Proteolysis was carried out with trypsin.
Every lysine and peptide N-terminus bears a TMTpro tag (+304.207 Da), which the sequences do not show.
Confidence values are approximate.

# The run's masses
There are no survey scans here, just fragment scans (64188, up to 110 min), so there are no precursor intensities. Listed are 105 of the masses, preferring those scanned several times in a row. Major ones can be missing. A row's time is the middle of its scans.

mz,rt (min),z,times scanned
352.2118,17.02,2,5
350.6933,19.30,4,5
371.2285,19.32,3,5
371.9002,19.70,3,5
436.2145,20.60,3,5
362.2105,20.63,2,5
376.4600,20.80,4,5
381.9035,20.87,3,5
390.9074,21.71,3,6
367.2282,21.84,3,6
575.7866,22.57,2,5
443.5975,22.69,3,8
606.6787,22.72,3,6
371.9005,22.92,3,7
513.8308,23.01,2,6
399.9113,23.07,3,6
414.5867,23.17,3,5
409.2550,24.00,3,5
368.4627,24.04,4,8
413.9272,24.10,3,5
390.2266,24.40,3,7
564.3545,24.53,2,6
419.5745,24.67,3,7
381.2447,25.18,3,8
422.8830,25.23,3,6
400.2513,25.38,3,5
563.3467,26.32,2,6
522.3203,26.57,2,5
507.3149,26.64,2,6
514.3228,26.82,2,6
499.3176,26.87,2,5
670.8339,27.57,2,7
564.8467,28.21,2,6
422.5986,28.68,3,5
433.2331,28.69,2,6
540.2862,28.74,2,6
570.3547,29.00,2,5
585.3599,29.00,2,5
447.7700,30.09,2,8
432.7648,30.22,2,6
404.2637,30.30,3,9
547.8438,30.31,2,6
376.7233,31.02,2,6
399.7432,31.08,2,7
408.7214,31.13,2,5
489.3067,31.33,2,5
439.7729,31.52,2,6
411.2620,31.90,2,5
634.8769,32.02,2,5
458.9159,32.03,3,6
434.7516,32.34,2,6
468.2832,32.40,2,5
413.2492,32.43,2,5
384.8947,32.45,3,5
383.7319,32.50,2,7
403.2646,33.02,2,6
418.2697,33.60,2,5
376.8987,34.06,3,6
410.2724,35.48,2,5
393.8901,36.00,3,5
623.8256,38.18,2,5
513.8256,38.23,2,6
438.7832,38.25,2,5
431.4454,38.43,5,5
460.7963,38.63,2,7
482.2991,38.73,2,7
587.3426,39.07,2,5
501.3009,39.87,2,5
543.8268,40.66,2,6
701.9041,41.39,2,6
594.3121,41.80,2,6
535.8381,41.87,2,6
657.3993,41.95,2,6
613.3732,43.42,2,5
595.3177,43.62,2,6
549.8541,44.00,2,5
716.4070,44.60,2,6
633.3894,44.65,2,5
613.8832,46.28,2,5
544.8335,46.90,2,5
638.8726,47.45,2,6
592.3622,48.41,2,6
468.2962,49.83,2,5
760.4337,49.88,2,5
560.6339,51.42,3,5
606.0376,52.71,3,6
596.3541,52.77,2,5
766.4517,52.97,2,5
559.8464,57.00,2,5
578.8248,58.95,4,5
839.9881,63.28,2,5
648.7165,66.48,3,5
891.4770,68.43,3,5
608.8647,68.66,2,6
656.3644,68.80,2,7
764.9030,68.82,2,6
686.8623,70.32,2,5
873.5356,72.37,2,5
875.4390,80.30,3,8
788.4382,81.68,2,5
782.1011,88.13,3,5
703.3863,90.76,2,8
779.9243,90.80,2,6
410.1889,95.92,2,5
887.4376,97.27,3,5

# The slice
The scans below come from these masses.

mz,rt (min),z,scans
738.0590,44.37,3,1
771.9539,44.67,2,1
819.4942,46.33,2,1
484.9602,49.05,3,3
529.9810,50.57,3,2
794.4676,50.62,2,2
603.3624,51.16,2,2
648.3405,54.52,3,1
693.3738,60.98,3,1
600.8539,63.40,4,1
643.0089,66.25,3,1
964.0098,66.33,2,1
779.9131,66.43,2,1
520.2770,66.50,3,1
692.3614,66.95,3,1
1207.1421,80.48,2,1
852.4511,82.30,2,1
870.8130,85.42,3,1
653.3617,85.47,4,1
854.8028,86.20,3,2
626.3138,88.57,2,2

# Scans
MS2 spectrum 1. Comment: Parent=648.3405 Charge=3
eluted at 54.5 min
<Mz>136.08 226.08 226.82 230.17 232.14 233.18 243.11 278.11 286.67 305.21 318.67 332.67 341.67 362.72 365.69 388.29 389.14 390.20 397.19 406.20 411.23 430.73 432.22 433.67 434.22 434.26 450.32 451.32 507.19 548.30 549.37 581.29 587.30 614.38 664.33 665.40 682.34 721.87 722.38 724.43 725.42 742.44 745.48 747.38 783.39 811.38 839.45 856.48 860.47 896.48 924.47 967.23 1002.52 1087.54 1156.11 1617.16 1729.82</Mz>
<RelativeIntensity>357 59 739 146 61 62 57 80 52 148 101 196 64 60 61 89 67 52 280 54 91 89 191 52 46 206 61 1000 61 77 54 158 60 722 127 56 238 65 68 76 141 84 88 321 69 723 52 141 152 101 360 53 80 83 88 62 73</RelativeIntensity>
ID: EM(ox)TEIYNQYK (very strong)
Interpreted peaks: 136.08 Imm-Y, 243.11 internal NQ, 278.11 internal YN, 305.21 cleaved tag, 406.20 internal EIY, 434.26 b1, 451.32 y1, 581.29 b2, 614.38 y2, 664.33 b3-H2O, 682.34 b3, 724.43 y3-H2O, 725.42 y3-NH3, 742.44 y3, 747.38 b4-CH4SO, 783.39 a4, 811.38 b4, 839.45 y4-NH3, 856.48 y4, 860.47 b5-CH4SO, 896.48 a5, 924.47 b5, 1002.52 y5-NH3, 1087.54 b6

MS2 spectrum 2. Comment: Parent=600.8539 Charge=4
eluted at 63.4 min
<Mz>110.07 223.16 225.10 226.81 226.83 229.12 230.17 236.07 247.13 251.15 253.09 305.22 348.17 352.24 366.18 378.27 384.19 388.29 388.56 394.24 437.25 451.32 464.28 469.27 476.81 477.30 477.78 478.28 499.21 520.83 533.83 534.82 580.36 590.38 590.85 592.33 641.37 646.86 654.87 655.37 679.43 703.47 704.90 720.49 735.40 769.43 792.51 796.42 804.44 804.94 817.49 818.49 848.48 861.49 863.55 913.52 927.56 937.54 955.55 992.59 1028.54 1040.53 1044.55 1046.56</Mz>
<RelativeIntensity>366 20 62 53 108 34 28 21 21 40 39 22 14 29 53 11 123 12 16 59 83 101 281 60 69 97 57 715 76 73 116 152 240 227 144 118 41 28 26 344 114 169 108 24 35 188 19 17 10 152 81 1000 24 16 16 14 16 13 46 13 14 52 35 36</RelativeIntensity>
ID: SKGANNEVEALVEK (very strong)
Interpreted peaks: 305.22 cleaved tag, 451.32 y1, 476.81 b4++, 533.83 b5++, 580.36 y2, 590.85 b6++, 646.86 b7-NH3++, 655.37 b7++, 679.43 y3, 704.90 b8++, 769.43 b9++, 792.51 y4, 804.94 b10++, 861.49 b11++, 863.55 y5, 992.59 y6

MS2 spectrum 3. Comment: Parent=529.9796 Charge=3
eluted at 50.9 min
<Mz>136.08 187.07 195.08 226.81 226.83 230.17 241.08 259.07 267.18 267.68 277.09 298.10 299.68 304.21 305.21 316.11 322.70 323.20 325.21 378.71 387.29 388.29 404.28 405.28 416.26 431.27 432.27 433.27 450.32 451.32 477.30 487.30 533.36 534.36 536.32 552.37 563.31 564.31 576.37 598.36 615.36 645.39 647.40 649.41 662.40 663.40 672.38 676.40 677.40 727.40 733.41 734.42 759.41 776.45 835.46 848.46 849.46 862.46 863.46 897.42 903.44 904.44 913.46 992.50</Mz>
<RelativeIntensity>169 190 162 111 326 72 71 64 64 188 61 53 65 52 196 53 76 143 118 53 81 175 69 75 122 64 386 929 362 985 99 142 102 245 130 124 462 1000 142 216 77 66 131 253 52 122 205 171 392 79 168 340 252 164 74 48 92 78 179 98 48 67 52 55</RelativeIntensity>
ID: TAVAEYPTK (very strong)
Interpreted peaks: 136.08 Imm-Y, 267.68 y2-H2O++, 305.21 cleaved tag, 325.21 y3++, 451.32 y1, 477.30 b2, 534.36 y2-H2O, 552.37 y2, 576.37 b3, 647.40 b4, 649.41 y3, 776.45 b5

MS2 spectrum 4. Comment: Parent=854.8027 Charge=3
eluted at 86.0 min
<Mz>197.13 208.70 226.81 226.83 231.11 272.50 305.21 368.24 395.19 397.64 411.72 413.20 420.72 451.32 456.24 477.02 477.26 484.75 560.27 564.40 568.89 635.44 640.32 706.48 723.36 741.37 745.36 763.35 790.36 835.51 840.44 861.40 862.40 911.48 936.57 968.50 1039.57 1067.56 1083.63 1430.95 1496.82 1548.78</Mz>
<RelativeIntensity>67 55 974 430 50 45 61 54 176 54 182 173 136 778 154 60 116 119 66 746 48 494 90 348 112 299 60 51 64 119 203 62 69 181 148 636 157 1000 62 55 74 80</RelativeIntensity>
ID: GDYTVAGVPVSEFTEAALK (very strong)
Interpreted peaks: 197.13 internal VP, 305.21 cleaved tag, 413.20 internal PVSE, 451.32 y1, 477.26 b2, 560.27 internal PVSEF, 564.40 y2, 635.44 y3, 640.32 b3, 706.48 y4, 723.36 b4-H2O, 741.37 b4, 835.51 y5, 840.44 b5, 911.48 b6, 936.57 y6, 968.50 b7, 1039.57 a8, 1067.56 b8, 1083.63 y7

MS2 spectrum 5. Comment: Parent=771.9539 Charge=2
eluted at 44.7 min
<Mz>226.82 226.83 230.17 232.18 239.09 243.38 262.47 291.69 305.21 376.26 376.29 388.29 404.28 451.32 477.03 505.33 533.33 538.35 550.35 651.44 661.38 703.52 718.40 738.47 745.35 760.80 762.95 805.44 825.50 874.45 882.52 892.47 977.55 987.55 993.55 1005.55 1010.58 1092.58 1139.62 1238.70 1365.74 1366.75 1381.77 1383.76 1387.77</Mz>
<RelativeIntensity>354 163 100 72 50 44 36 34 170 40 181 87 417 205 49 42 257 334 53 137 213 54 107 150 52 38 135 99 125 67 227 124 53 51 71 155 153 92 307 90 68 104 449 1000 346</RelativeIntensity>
ID: VEQGSSISK (very strong)
Interpreted peaks: 305.21 cleaved tag, 376.29 a1, 404.28 b1, 451.32 y1, 505.33 a2, 533.33 b2, 538.35 y2, 651.44 y3, 661.38 b3, 718.40 b4, 738.47 y4, 762.95 p-H2O++, 805.44 b5, 825.50 y5, 874.45 b6-H2O, 882.52 y6, 892.47 b6, 987.55 b7-H2O, 993.55 y7-NH3, 1005.55 b7, 1010.58 y7, 1092.58 b8, 1139.62 y8

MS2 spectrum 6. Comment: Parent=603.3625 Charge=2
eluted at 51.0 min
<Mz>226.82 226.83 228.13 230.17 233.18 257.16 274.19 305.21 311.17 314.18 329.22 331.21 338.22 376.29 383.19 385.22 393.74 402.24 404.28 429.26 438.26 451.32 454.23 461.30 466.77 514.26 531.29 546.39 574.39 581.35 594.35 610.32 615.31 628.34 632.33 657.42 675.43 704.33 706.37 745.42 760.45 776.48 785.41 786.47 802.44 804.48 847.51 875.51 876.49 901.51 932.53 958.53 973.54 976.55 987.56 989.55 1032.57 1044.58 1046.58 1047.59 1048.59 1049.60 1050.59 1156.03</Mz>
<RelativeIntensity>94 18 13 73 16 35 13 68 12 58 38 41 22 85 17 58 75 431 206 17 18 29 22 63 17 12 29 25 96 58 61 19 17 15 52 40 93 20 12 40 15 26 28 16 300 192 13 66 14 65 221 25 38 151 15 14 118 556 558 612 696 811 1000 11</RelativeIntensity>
ID: VGLTEAGVR (moderate); else VGITEAGVR (very weak)
These differ only by I and L, which have the same mass.
Interpreted peaks (best match): 228.13 internal AGV, 257.16 y2-NH3, 274.19 y2, 305.21 cleaved tag, 314.18 y3-NH3, 331.21 y3, 376.29 a1, 385.22 y4-NH3, 402.24 y4, 404.28 b1, 461.30 b2, 514.26 y5-NH3, 531.29 y5, 546.39 a3, 574.39 b3, 594.35 p-H2O++, 615.31 y6-NH3, 632.33 y6, 657.42 b4-H2O, 675.43 b4, 745.42 y7, 776.48 a5, 785.41 y8-NH3, 786.47 b5-H2O, 802.44 y8, 804.48 b5, 875.51 b6, 932.53 b7

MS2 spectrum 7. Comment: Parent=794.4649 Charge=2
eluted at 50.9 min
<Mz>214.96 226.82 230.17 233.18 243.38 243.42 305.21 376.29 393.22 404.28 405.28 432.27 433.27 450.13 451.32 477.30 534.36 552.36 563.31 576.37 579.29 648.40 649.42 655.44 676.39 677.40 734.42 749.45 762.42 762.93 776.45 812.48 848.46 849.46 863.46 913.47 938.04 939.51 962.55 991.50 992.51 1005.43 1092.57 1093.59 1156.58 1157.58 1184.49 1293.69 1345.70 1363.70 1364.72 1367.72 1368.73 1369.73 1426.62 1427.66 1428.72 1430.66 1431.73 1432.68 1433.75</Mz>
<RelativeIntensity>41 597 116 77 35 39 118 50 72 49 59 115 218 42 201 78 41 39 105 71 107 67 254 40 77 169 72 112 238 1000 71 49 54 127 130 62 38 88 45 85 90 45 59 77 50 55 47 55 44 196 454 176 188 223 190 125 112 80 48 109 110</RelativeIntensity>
Same neutral mass as scan 3, at another charge and at about the same time. Recurring here: that scan's b2, b3, b5, y1, y2 and y3.
ID: TAVAEYPTK (strong)
Interpreted peaks: 305.21 cleaved tag, 451.32 y1, 477.30 b2, 534.36 y2-H2O, 552.36 y2, 576.37 b3, 649.42 y3, 776.45 b5, 812.48 y4, 939.51 b6

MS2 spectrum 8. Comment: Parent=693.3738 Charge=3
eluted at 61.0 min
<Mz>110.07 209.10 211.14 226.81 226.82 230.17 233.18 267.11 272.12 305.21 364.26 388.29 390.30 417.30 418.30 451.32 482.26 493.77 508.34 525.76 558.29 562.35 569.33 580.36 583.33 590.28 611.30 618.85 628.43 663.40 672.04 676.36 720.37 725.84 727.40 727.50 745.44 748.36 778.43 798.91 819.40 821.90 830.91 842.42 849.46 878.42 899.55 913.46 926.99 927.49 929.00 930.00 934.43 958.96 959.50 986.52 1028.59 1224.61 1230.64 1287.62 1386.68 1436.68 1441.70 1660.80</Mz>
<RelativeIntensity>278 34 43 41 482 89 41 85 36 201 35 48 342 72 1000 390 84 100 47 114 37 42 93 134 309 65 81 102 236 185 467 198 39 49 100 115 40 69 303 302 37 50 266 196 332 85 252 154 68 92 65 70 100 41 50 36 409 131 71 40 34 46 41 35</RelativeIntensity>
ID: IPIVGDEHADM(ox)EK (very strong)
Interpreted peaks: 110.07 Imm-H, 209.10 internal HA, 211.14 internal PI, 267.11 internal EH, 272.12 internal VGD, 305.21 cleaved tag, 390.30 a1, 418.30 b1, 451.32 y1, 482.26 internal PIVGD, 493.77 y6-CH4SO++, 525.76 y6++, 558.29 y7-CH4SO++, 562.35 y2-H2O, 580.36 y2, 583.33 b8++, 590.28 y7++, 611.30 internal PIVGDE, 618.85 b9++, 628.43 b3, 663.40 y3-CH4SO, 672.04 p-CH4SO+++, 676.36 b10++, 725.84 y10++, 727.40 y3, 727.50 b4, 778.43 y4-CH4SO, 798.91 y12-CH4SO++, 821.90 y12-H2O++, 830.91 y12++, 842.42 y4, 849.46 y5-CH4SO, 899.55 b6, 913.46 y5, 986.52 y6-CH4SO, 1028.59 b7, 1287.62 y9-CH4SO, 1386.68 y10-CH4SO

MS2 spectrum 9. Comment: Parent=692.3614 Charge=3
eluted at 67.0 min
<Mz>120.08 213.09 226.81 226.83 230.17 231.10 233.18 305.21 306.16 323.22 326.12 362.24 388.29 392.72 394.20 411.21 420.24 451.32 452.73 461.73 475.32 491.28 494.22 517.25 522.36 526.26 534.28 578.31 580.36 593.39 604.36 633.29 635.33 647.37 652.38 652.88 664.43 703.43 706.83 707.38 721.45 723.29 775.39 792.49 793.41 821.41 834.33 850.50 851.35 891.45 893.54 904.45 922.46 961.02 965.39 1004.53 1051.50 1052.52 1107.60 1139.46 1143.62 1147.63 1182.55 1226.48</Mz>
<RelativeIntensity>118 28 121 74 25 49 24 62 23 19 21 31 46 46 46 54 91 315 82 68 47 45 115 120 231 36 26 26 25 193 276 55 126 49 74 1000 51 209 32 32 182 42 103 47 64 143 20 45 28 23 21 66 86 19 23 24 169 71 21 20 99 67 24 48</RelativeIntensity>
ID: N(deam)ASGWTEMTAGAAAK (very strong)
Interpreted peaks: 305.21 cleaved tag, 420.24 b1, 451.32 y1, 491.28 b2, 522.36 y2, 578.31 b3, 593.39 y3, 635.33 b4, 664.43 y4, 721.45 y5, 792.49 y6, 793.41 a5, 821.41 b5, 893.54 y7, 904.45 b6-H2O, 922.46 b6, 1051.50 b7, 1182.55 b8

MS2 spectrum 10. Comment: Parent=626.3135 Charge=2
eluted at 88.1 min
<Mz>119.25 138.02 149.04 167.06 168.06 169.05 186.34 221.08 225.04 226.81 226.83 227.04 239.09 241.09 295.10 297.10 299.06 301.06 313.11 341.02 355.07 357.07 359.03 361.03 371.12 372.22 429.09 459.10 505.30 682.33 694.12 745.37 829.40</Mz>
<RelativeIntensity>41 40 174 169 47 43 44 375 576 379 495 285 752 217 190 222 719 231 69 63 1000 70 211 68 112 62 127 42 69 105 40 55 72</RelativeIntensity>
ID: no confident match

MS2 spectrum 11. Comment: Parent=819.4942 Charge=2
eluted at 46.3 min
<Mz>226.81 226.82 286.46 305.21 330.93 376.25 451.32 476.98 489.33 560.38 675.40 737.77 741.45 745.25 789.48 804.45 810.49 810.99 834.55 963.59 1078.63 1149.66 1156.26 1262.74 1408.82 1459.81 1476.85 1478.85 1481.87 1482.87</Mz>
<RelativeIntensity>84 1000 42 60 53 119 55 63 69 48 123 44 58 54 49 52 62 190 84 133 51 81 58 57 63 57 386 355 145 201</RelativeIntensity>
ID: ALADEAGVKR (very strong)
Interpreted peaks: 305.21 cleaved tag, 376.25 b1, 489.33 b2, 675.40 b4, 804.45 b5, 810.49 p-H2O++, 810.99 p-NH3++, 834.55 y5, 963.59 y6, 1078.63 y7, 1149.66 y8, 1262.74 y9

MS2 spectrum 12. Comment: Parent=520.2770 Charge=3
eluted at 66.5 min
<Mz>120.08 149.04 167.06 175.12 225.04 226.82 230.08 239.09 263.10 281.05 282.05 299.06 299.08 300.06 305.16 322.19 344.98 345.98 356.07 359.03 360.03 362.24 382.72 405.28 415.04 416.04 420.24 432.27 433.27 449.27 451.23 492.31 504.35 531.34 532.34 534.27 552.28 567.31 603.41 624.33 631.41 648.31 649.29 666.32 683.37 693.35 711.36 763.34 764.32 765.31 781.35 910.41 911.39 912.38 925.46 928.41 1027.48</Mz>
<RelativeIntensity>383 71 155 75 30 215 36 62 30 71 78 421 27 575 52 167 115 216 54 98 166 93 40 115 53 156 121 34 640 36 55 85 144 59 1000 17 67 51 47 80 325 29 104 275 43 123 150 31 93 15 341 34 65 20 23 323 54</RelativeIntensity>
ID: GAVVFDNTEFR (very strong)
Interpreted peaks: 120.08 Imm-F, 175.12 y1, 230.08 internal DN, 263.10 internal FD, 305.16 y2-NH3, 322.19 y2, 362.24 b1, 405.28 a2, 433.27 b2, 451.23 y3, 504.35 a3, 532.34 b3, 534.27 y4-H2O, 552.28 y4, 603.41 a4, 631.41 b4, 648.31 y5-H2O, 649.29 y5-NH3, 666.32 y5, 763.34 y6-H2O, 764.32 y6-NH3, 781.35 y6, 910.41 y7-H2O, 911.39 y7-NH3, 928.41 y7, 1027.48 y8

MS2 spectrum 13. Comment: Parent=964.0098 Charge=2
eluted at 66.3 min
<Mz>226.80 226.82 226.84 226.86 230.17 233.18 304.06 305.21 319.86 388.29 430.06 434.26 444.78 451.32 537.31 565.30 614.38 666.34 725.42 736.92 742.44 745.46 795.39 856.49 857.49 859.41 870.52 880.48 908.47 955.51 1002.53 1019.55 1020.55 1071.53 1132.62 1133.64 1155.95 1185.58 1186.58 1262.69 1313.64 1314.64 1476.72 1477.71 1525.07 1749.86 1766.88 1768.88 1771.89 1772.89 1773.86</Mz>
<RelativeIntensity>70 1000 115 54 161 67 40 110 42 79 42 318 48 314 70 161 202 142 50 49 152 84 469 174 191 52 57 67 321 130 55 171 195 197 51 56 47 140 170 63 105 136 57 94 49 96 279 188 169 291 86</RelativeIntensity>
Against scan 1, this peptide measures about 15.99 Da lighter. The peaks in common include that scan's b1, y1, y2, y3 and y4. Shifted by that mass: that scan's b2 to 565.30, b3 to 666.34, b4 to 795.39, b5 to 908.47, b6 to 1071.53.
ID: EMTEIYNQYK (very strong)
Interpreted peaks: 305.21 cleaved tag, 434.26 b1, 451.32 y1, 537.31 a2, 565.30 b2, 614.38 y2, 666.34 b3, 725.42 y3-NH3, 742.44 y3, 795.39 b4, 856.49 y4, 857.49 y4 isotope, 880.48 a5, 908.47 b5, 955.51 p-NH3++, 1002.53 y5-NH3, 1019.55 y5, 1020.55 y5 isotope, 1071.53 b6, 1132.62 y6, 1185.58 b7, 1186.58 b7 isotope, 1313.64 b8, 1314.64 b8 isotope, 1476.72 b9

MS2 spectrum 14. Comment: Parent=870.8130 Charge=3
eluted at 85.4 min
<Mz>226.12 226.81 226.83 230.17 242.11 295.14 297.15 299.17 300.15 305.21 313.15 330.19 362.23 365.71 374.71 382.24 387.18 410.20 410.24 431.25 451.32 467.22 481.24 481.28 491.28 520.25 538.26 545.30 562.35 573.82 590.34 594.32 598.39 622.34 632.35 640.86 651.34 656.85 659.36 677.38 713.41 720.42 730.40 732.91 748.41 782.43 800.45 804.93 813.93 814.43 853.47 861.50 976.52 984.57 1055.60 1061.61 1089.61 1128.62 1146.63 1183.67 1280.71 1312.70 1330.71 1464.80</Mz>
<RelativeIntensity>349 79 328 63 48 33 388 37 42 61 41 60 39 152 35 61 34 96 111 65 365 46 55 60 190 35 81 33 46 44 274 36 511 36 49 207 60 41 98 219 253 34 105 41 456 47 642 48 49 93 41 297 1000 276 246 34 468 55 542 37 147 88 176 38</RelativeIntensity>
ID: GEVSALDLGPSPQALASDFK (very strong)
Interpreted peaks: 226.12 internal PQ, 242.11 internal GPS, 295.14 internal SPQ-H2O, 297.15 internal PQA, 300.15 internal ALD, 305.21 cleaved tag, 313.15 internal SPQ, 362.23 b1, 387.18 internal EVSA, 410.20 internal PSPQ, 410.24 internal PQAL, 451.32 y1, 481.24 internal PSPQA, 481.28 internal PQALA, 491.28 b2, 562.35 a3, 590.34 b3, 594.32 internal PSPQAL, 598.39 y2, 632.35 y9-NH3++, 640.86 y9++, 659.36 b4-H2O, 677.38 b4, 713.41 y3, 720.42 a5, 730.40 b5-H2O, 732.91 y11++, 748.41 b5, 782.43 y4-H2O, 800.45 y4, 853.47 y5-H2O, 861.50 b6, 976.52 b7, 984.57 y6, 1055.60 y7, 1061.61 a8, 1089.61 b8, 1128.62 b9-H2O, 1146.63 b9, 1183.67 y8, 1280.71 y9, 1312.70 b11-H2O, 1330.71 b11, 1464.80 y11

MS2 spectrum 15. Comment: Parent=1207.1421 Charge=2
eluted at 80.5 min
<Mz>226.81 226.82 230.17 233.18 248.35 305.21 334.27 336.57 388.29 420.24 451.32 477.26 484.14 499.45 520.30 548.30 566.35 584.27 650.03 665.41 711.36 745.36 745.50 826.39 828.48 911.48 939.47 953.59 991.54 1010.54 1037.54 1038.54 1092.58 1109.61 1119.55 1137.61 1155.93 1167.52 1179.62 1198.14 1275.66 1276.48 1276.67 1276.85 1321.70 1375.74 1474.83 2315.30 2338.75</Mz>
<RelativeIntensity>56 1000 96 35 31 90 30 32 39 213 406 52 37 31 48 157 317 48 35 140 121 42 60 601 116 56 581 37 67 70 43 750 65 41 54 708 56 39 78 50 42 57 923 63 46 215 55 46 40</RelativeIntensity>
ID: DGAYDLVVPSTYYVDK (very strong)
Interpreted peaks: 305.21 cleaved tag, 420.24 b1, 451.32 y1, 477.26 b2, 520.30 a3, 548.30 b3, 566.35 y2, 665.41 y3, 711.36 b4, 826.39 b5, 828.48 y4, 911.48 a6, 939.47 b6, 991.54 y5, 1010.54 a7, 1038.54 b7, 1092.58 y6, 1109.61 a8, 1137.61 b8, 1179.62 y7, 1198.14 p-H2O++, 1276.67 y8, 1321.70 b10, 1375.74 y9

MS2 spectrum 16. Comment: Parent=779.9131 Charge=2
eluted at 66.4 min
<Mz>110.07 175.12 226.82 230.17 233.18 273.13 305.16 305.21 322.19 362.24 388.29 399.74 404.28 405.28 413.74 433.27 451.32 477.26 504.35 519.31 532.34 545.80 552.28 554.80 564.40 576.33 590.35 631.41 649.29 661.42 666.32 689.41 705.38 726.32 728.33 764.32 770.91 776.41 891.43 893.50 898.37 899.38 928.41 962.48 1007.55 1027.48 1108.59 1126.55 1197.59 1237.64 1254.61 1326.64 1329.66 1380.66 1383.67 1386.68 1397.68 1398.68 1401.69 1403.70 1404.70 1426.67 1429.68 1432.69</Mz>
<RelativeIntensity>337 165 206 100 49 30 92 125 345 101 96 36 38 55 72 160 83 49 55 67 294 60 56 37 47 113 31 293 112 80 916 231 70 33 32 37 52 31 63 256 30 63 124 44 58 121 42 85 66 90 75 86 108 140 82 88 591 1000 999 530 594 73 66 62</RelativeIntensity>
Same neutral mass as scan 12, in a different charge state and at about the same time. Shared peaks include scan 12's b3, b4, y1, y2, y4, y5, y7 and y8.
ID: GAVVFDNTEFR (very strong)
Interpreted peaks: 175.12 y1, 305.16 y2-NH3, 305.21 cleaved tag, 322.19 y2, 362.24 b1, 405.28 a2, 433.27 b2, 504.35 a3, 532.34 b3, 552.28 y4, 631.41 b4, 649.29 y5-NH3, 666.32 y5, 764.32 y6-NH3, 770.91 p-H2O++, 893.50 b6, 928.41 y7, 1007.55 b7, 1027.48 y8, 1108.59 b8, 1126.55 y9, 1197.59 y10, 1237.64 b9

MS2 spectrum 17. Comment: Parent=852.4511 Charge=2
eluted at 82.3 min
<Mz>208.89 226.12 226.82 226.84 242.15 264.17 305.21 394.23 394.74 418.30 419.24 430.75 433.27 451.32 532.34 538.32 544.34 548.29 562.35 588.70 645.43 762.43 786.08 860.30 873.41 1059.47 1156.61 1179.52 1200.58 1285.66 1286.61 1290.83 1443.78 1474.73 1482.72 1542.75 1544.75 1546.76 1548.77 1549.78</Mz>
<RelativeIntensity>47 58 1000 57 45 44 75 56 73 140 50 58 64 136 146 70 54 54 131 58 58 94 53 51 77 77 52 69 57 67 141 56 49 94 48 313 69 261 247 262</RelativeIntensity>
ID: LNIGED(-h2o)VEEMLR (weak); else LNIGEDVE(-h2o)EMLR (very weak)
These differ only in where the modification sits.
Interpreted peaks (best match): 305.21 cleaved tag, 418.30 b1, 419.24 y3, 532.34 b2, 548.29 y4, 645.43 b3, 873.41 y7, 1059.47 y9, 1156.61 b8, 1285.66 b9, 1286.61 y11

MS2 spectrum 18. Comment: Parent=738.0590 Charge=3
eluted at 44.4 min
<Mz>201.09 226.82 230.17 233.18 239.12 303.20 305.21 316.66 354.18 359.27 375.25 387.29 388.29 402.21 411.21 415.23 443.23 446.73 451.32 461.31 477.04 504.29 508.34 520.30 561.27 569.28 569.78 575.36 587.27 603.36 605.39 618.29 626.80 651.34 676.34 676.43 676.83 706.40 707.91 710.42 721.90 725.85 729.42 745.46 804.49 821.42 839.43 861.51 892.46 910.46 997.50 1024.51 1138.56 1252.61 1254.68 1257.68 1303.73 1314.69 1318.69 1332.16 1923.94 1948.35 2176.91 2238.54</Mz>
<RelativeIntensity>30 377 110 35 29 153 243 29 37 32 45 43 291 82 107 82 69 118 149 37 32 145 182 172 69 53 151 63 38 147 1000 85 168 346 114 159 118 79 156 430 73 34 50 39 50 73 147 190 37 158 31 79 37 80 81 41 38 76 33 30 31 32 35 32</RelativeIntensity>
ID: SGAMSTANNNVGGAAPGK (very strong)
Interpreted peaks: 303.20 y3++, 305.21 cleaved tag, 451.32 y1, 508.34 y2, 520.30 b3, 605.39 y3, 651.34 b4, 676.43 y4, 804.49 y6, 821.42 b6-H2O, 839.43 b6, 861.51 y7, 892.46 b7-H2O, 910.46 b7, 1024.51 b8

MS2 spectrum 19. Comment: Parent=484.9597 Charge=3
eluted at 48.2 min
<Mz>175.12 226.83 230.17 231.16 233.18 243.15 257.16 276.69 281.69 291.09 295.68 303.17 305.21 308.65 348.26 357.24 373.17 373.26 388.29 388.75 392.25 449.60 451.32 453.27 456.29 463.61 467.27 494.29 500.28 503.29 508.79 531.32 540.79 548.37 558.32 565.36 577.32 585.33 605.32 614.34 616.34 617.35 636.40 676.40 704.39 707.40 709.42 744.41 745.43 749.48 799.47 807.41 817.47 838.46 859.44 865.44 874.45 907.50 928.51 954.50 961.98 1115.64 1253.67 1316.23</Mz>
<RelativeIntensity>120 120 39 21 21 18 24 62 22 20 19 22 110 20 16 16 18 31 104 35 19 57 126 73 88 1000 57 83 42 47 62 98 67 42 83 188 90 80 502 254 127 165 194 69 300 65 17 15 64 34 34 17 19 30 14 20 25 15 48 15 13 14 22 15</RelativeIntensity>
ID: DGQVLANK (very strong)
Interpreted peaks: 305.21 cleaved tag, 392.25 a1, 451.32 y1, 565.36 y2, 577.32 a3, 605.32 b3, 636.40 y3, 676.40 a4, 704.39 b4, 749.48 y4, 799.47 b5-H2O

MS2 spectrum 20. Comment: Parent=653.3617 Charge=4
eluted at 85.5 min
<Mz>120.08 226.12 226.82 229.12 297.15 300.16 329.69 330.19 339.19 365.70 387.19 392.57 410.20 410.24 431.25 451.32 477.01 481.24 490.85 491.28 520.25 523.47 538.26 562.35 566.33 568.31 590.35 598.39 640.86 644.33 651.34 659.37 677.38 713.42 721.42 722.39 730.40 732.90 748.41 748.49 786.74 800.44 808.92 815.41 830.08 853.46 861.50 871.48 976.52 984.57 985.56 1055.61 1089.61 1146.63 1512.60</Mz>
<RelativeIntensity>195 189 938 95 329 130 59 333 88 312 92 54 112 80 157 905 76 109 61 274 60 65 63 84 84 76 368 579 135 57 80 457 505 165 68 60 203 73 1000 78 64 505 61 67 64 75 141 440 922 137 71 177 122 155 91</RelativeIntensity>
The same neutral mass as scan 14, in a different charge state and at about the same time. The peaks in common include that scan's y1, y2, y3, y4, y6, y7, y9++ and y11++.
ID: GEVSALDLGPSPQALASDFK (very strong)
Interpreted peaks: 120.08 Imm-F, 226.12 internal PQ, 229.12 internal EV, 297.15 internal PQA, 300.16 internal ALD, 387.19 internal EVSA, 410.20 internal PSPQ, 410.24 internal PQAL, 451.32 y1, 481.24 internal PSPQA, 491.28 b2, 562.35 a3, 568.31 internal PQALAS, 590.35 b3, 598.39 y2, 640.86 y9++, 659.37 b4-H2O, 677.38 b4, 713.42 y3, 730.40 b5-H2O, 732.90 y11++, 748.41 b5, 800.44 y4, 853.46 y5-H2O, 861.50 b6, 871.48 y5, 976.52 b7, 984.57 y6, 1055.61 y7, 1089.61 b8, 1146.63 b9

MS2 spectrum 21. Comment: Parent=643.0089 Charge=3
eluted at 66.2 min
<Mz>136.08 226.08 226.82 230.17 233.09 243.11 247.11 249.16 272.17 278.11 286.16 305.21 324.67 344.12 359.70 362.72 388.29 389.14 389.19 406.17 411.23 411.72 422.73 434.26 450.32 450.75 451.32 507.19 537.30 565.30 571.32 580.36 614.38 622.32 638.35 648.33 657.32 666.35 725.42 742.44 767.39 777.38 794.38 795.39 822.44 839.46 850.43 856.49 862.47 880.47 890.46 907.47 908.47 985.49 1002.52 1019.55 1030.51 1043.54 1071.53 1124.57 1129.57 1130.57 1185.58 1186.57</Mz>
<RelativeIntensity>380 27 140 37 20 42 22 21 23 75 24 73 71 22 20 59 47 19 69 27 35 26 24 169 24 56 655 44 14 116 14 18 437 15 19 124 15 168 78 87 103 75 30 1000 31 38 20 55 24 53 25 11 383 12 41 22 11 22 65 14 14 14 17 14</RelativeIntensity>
Same neutral mass as scan 13, in a different charge state and at about the same time. Recurring here: scan 13's b5, b6, b7, y1, y2, y3, y4 and y5.
ID: EMTEIYNQYK (very strong)
Interpreted peaks: 136.08 Imm-Y, 243.11 internal NQ, 278.11 internal YN, 305.21 cleaved tag, 406.17 internal YNQ, 434.26 b1, 451.32 y1, 537.30 a2, 565.30 b2, 614.38 y2, 638.35 a3, 648.33 b3-H2O, 666.35 b3, 725.42 y3-NH3, 742.44 y3, 767.39 a4, 777.38 b4-H2O, 795.39 b4, 839.46 y4-NH3, 856.49 y4, 880.47 a5, 890.46 b5-H2O, 908.47 b5, 1002.52 y5-NH3, 1019.55 y5, 1043.54 a6, 1071.53 b6, 1185.58 b7

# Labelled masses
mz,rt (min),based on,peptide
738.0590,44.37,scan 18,SGAMSTANNNVGGAAPGK
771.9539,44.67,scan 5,VEQGSSISK
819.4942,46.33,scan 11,ALADEAGVKR
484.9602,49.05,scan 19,DGQVLANK
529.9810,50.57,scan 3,TAVAEYPTK
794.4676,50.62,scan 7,TAVAEYPTK
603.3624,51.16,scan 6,VGLTEAGVR (I or L uncertain)
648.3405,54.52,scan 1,EM(ox)TEIYNQYK
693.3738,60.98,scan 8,IPIVGDEHADM(ox)EK
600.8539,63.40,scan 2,SKGANNEVEALVEK
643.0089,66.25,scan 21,EMTEIYNQYK
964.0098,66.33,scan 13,EMTEIYNQYK
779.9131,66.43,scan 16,GAVVFDNTEFR
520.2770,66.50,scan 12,GAVVFDNTEFR
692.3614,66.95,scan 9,N(deam)ASGWTEMTAGAAAK
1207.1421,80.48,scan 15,DGAYDLVVPSTYYVDK
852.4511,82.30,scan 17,LNIGED(-h2o)VEEMLR (site uncertain)
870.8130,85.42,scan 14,GEVSALDLGPSPQALASDFK
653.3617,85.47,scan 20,GEVSALDLGPSPQALASDFK
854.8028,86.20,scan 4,GDYTVAGVPVSEFTEAALK
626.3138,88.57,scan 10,unassigned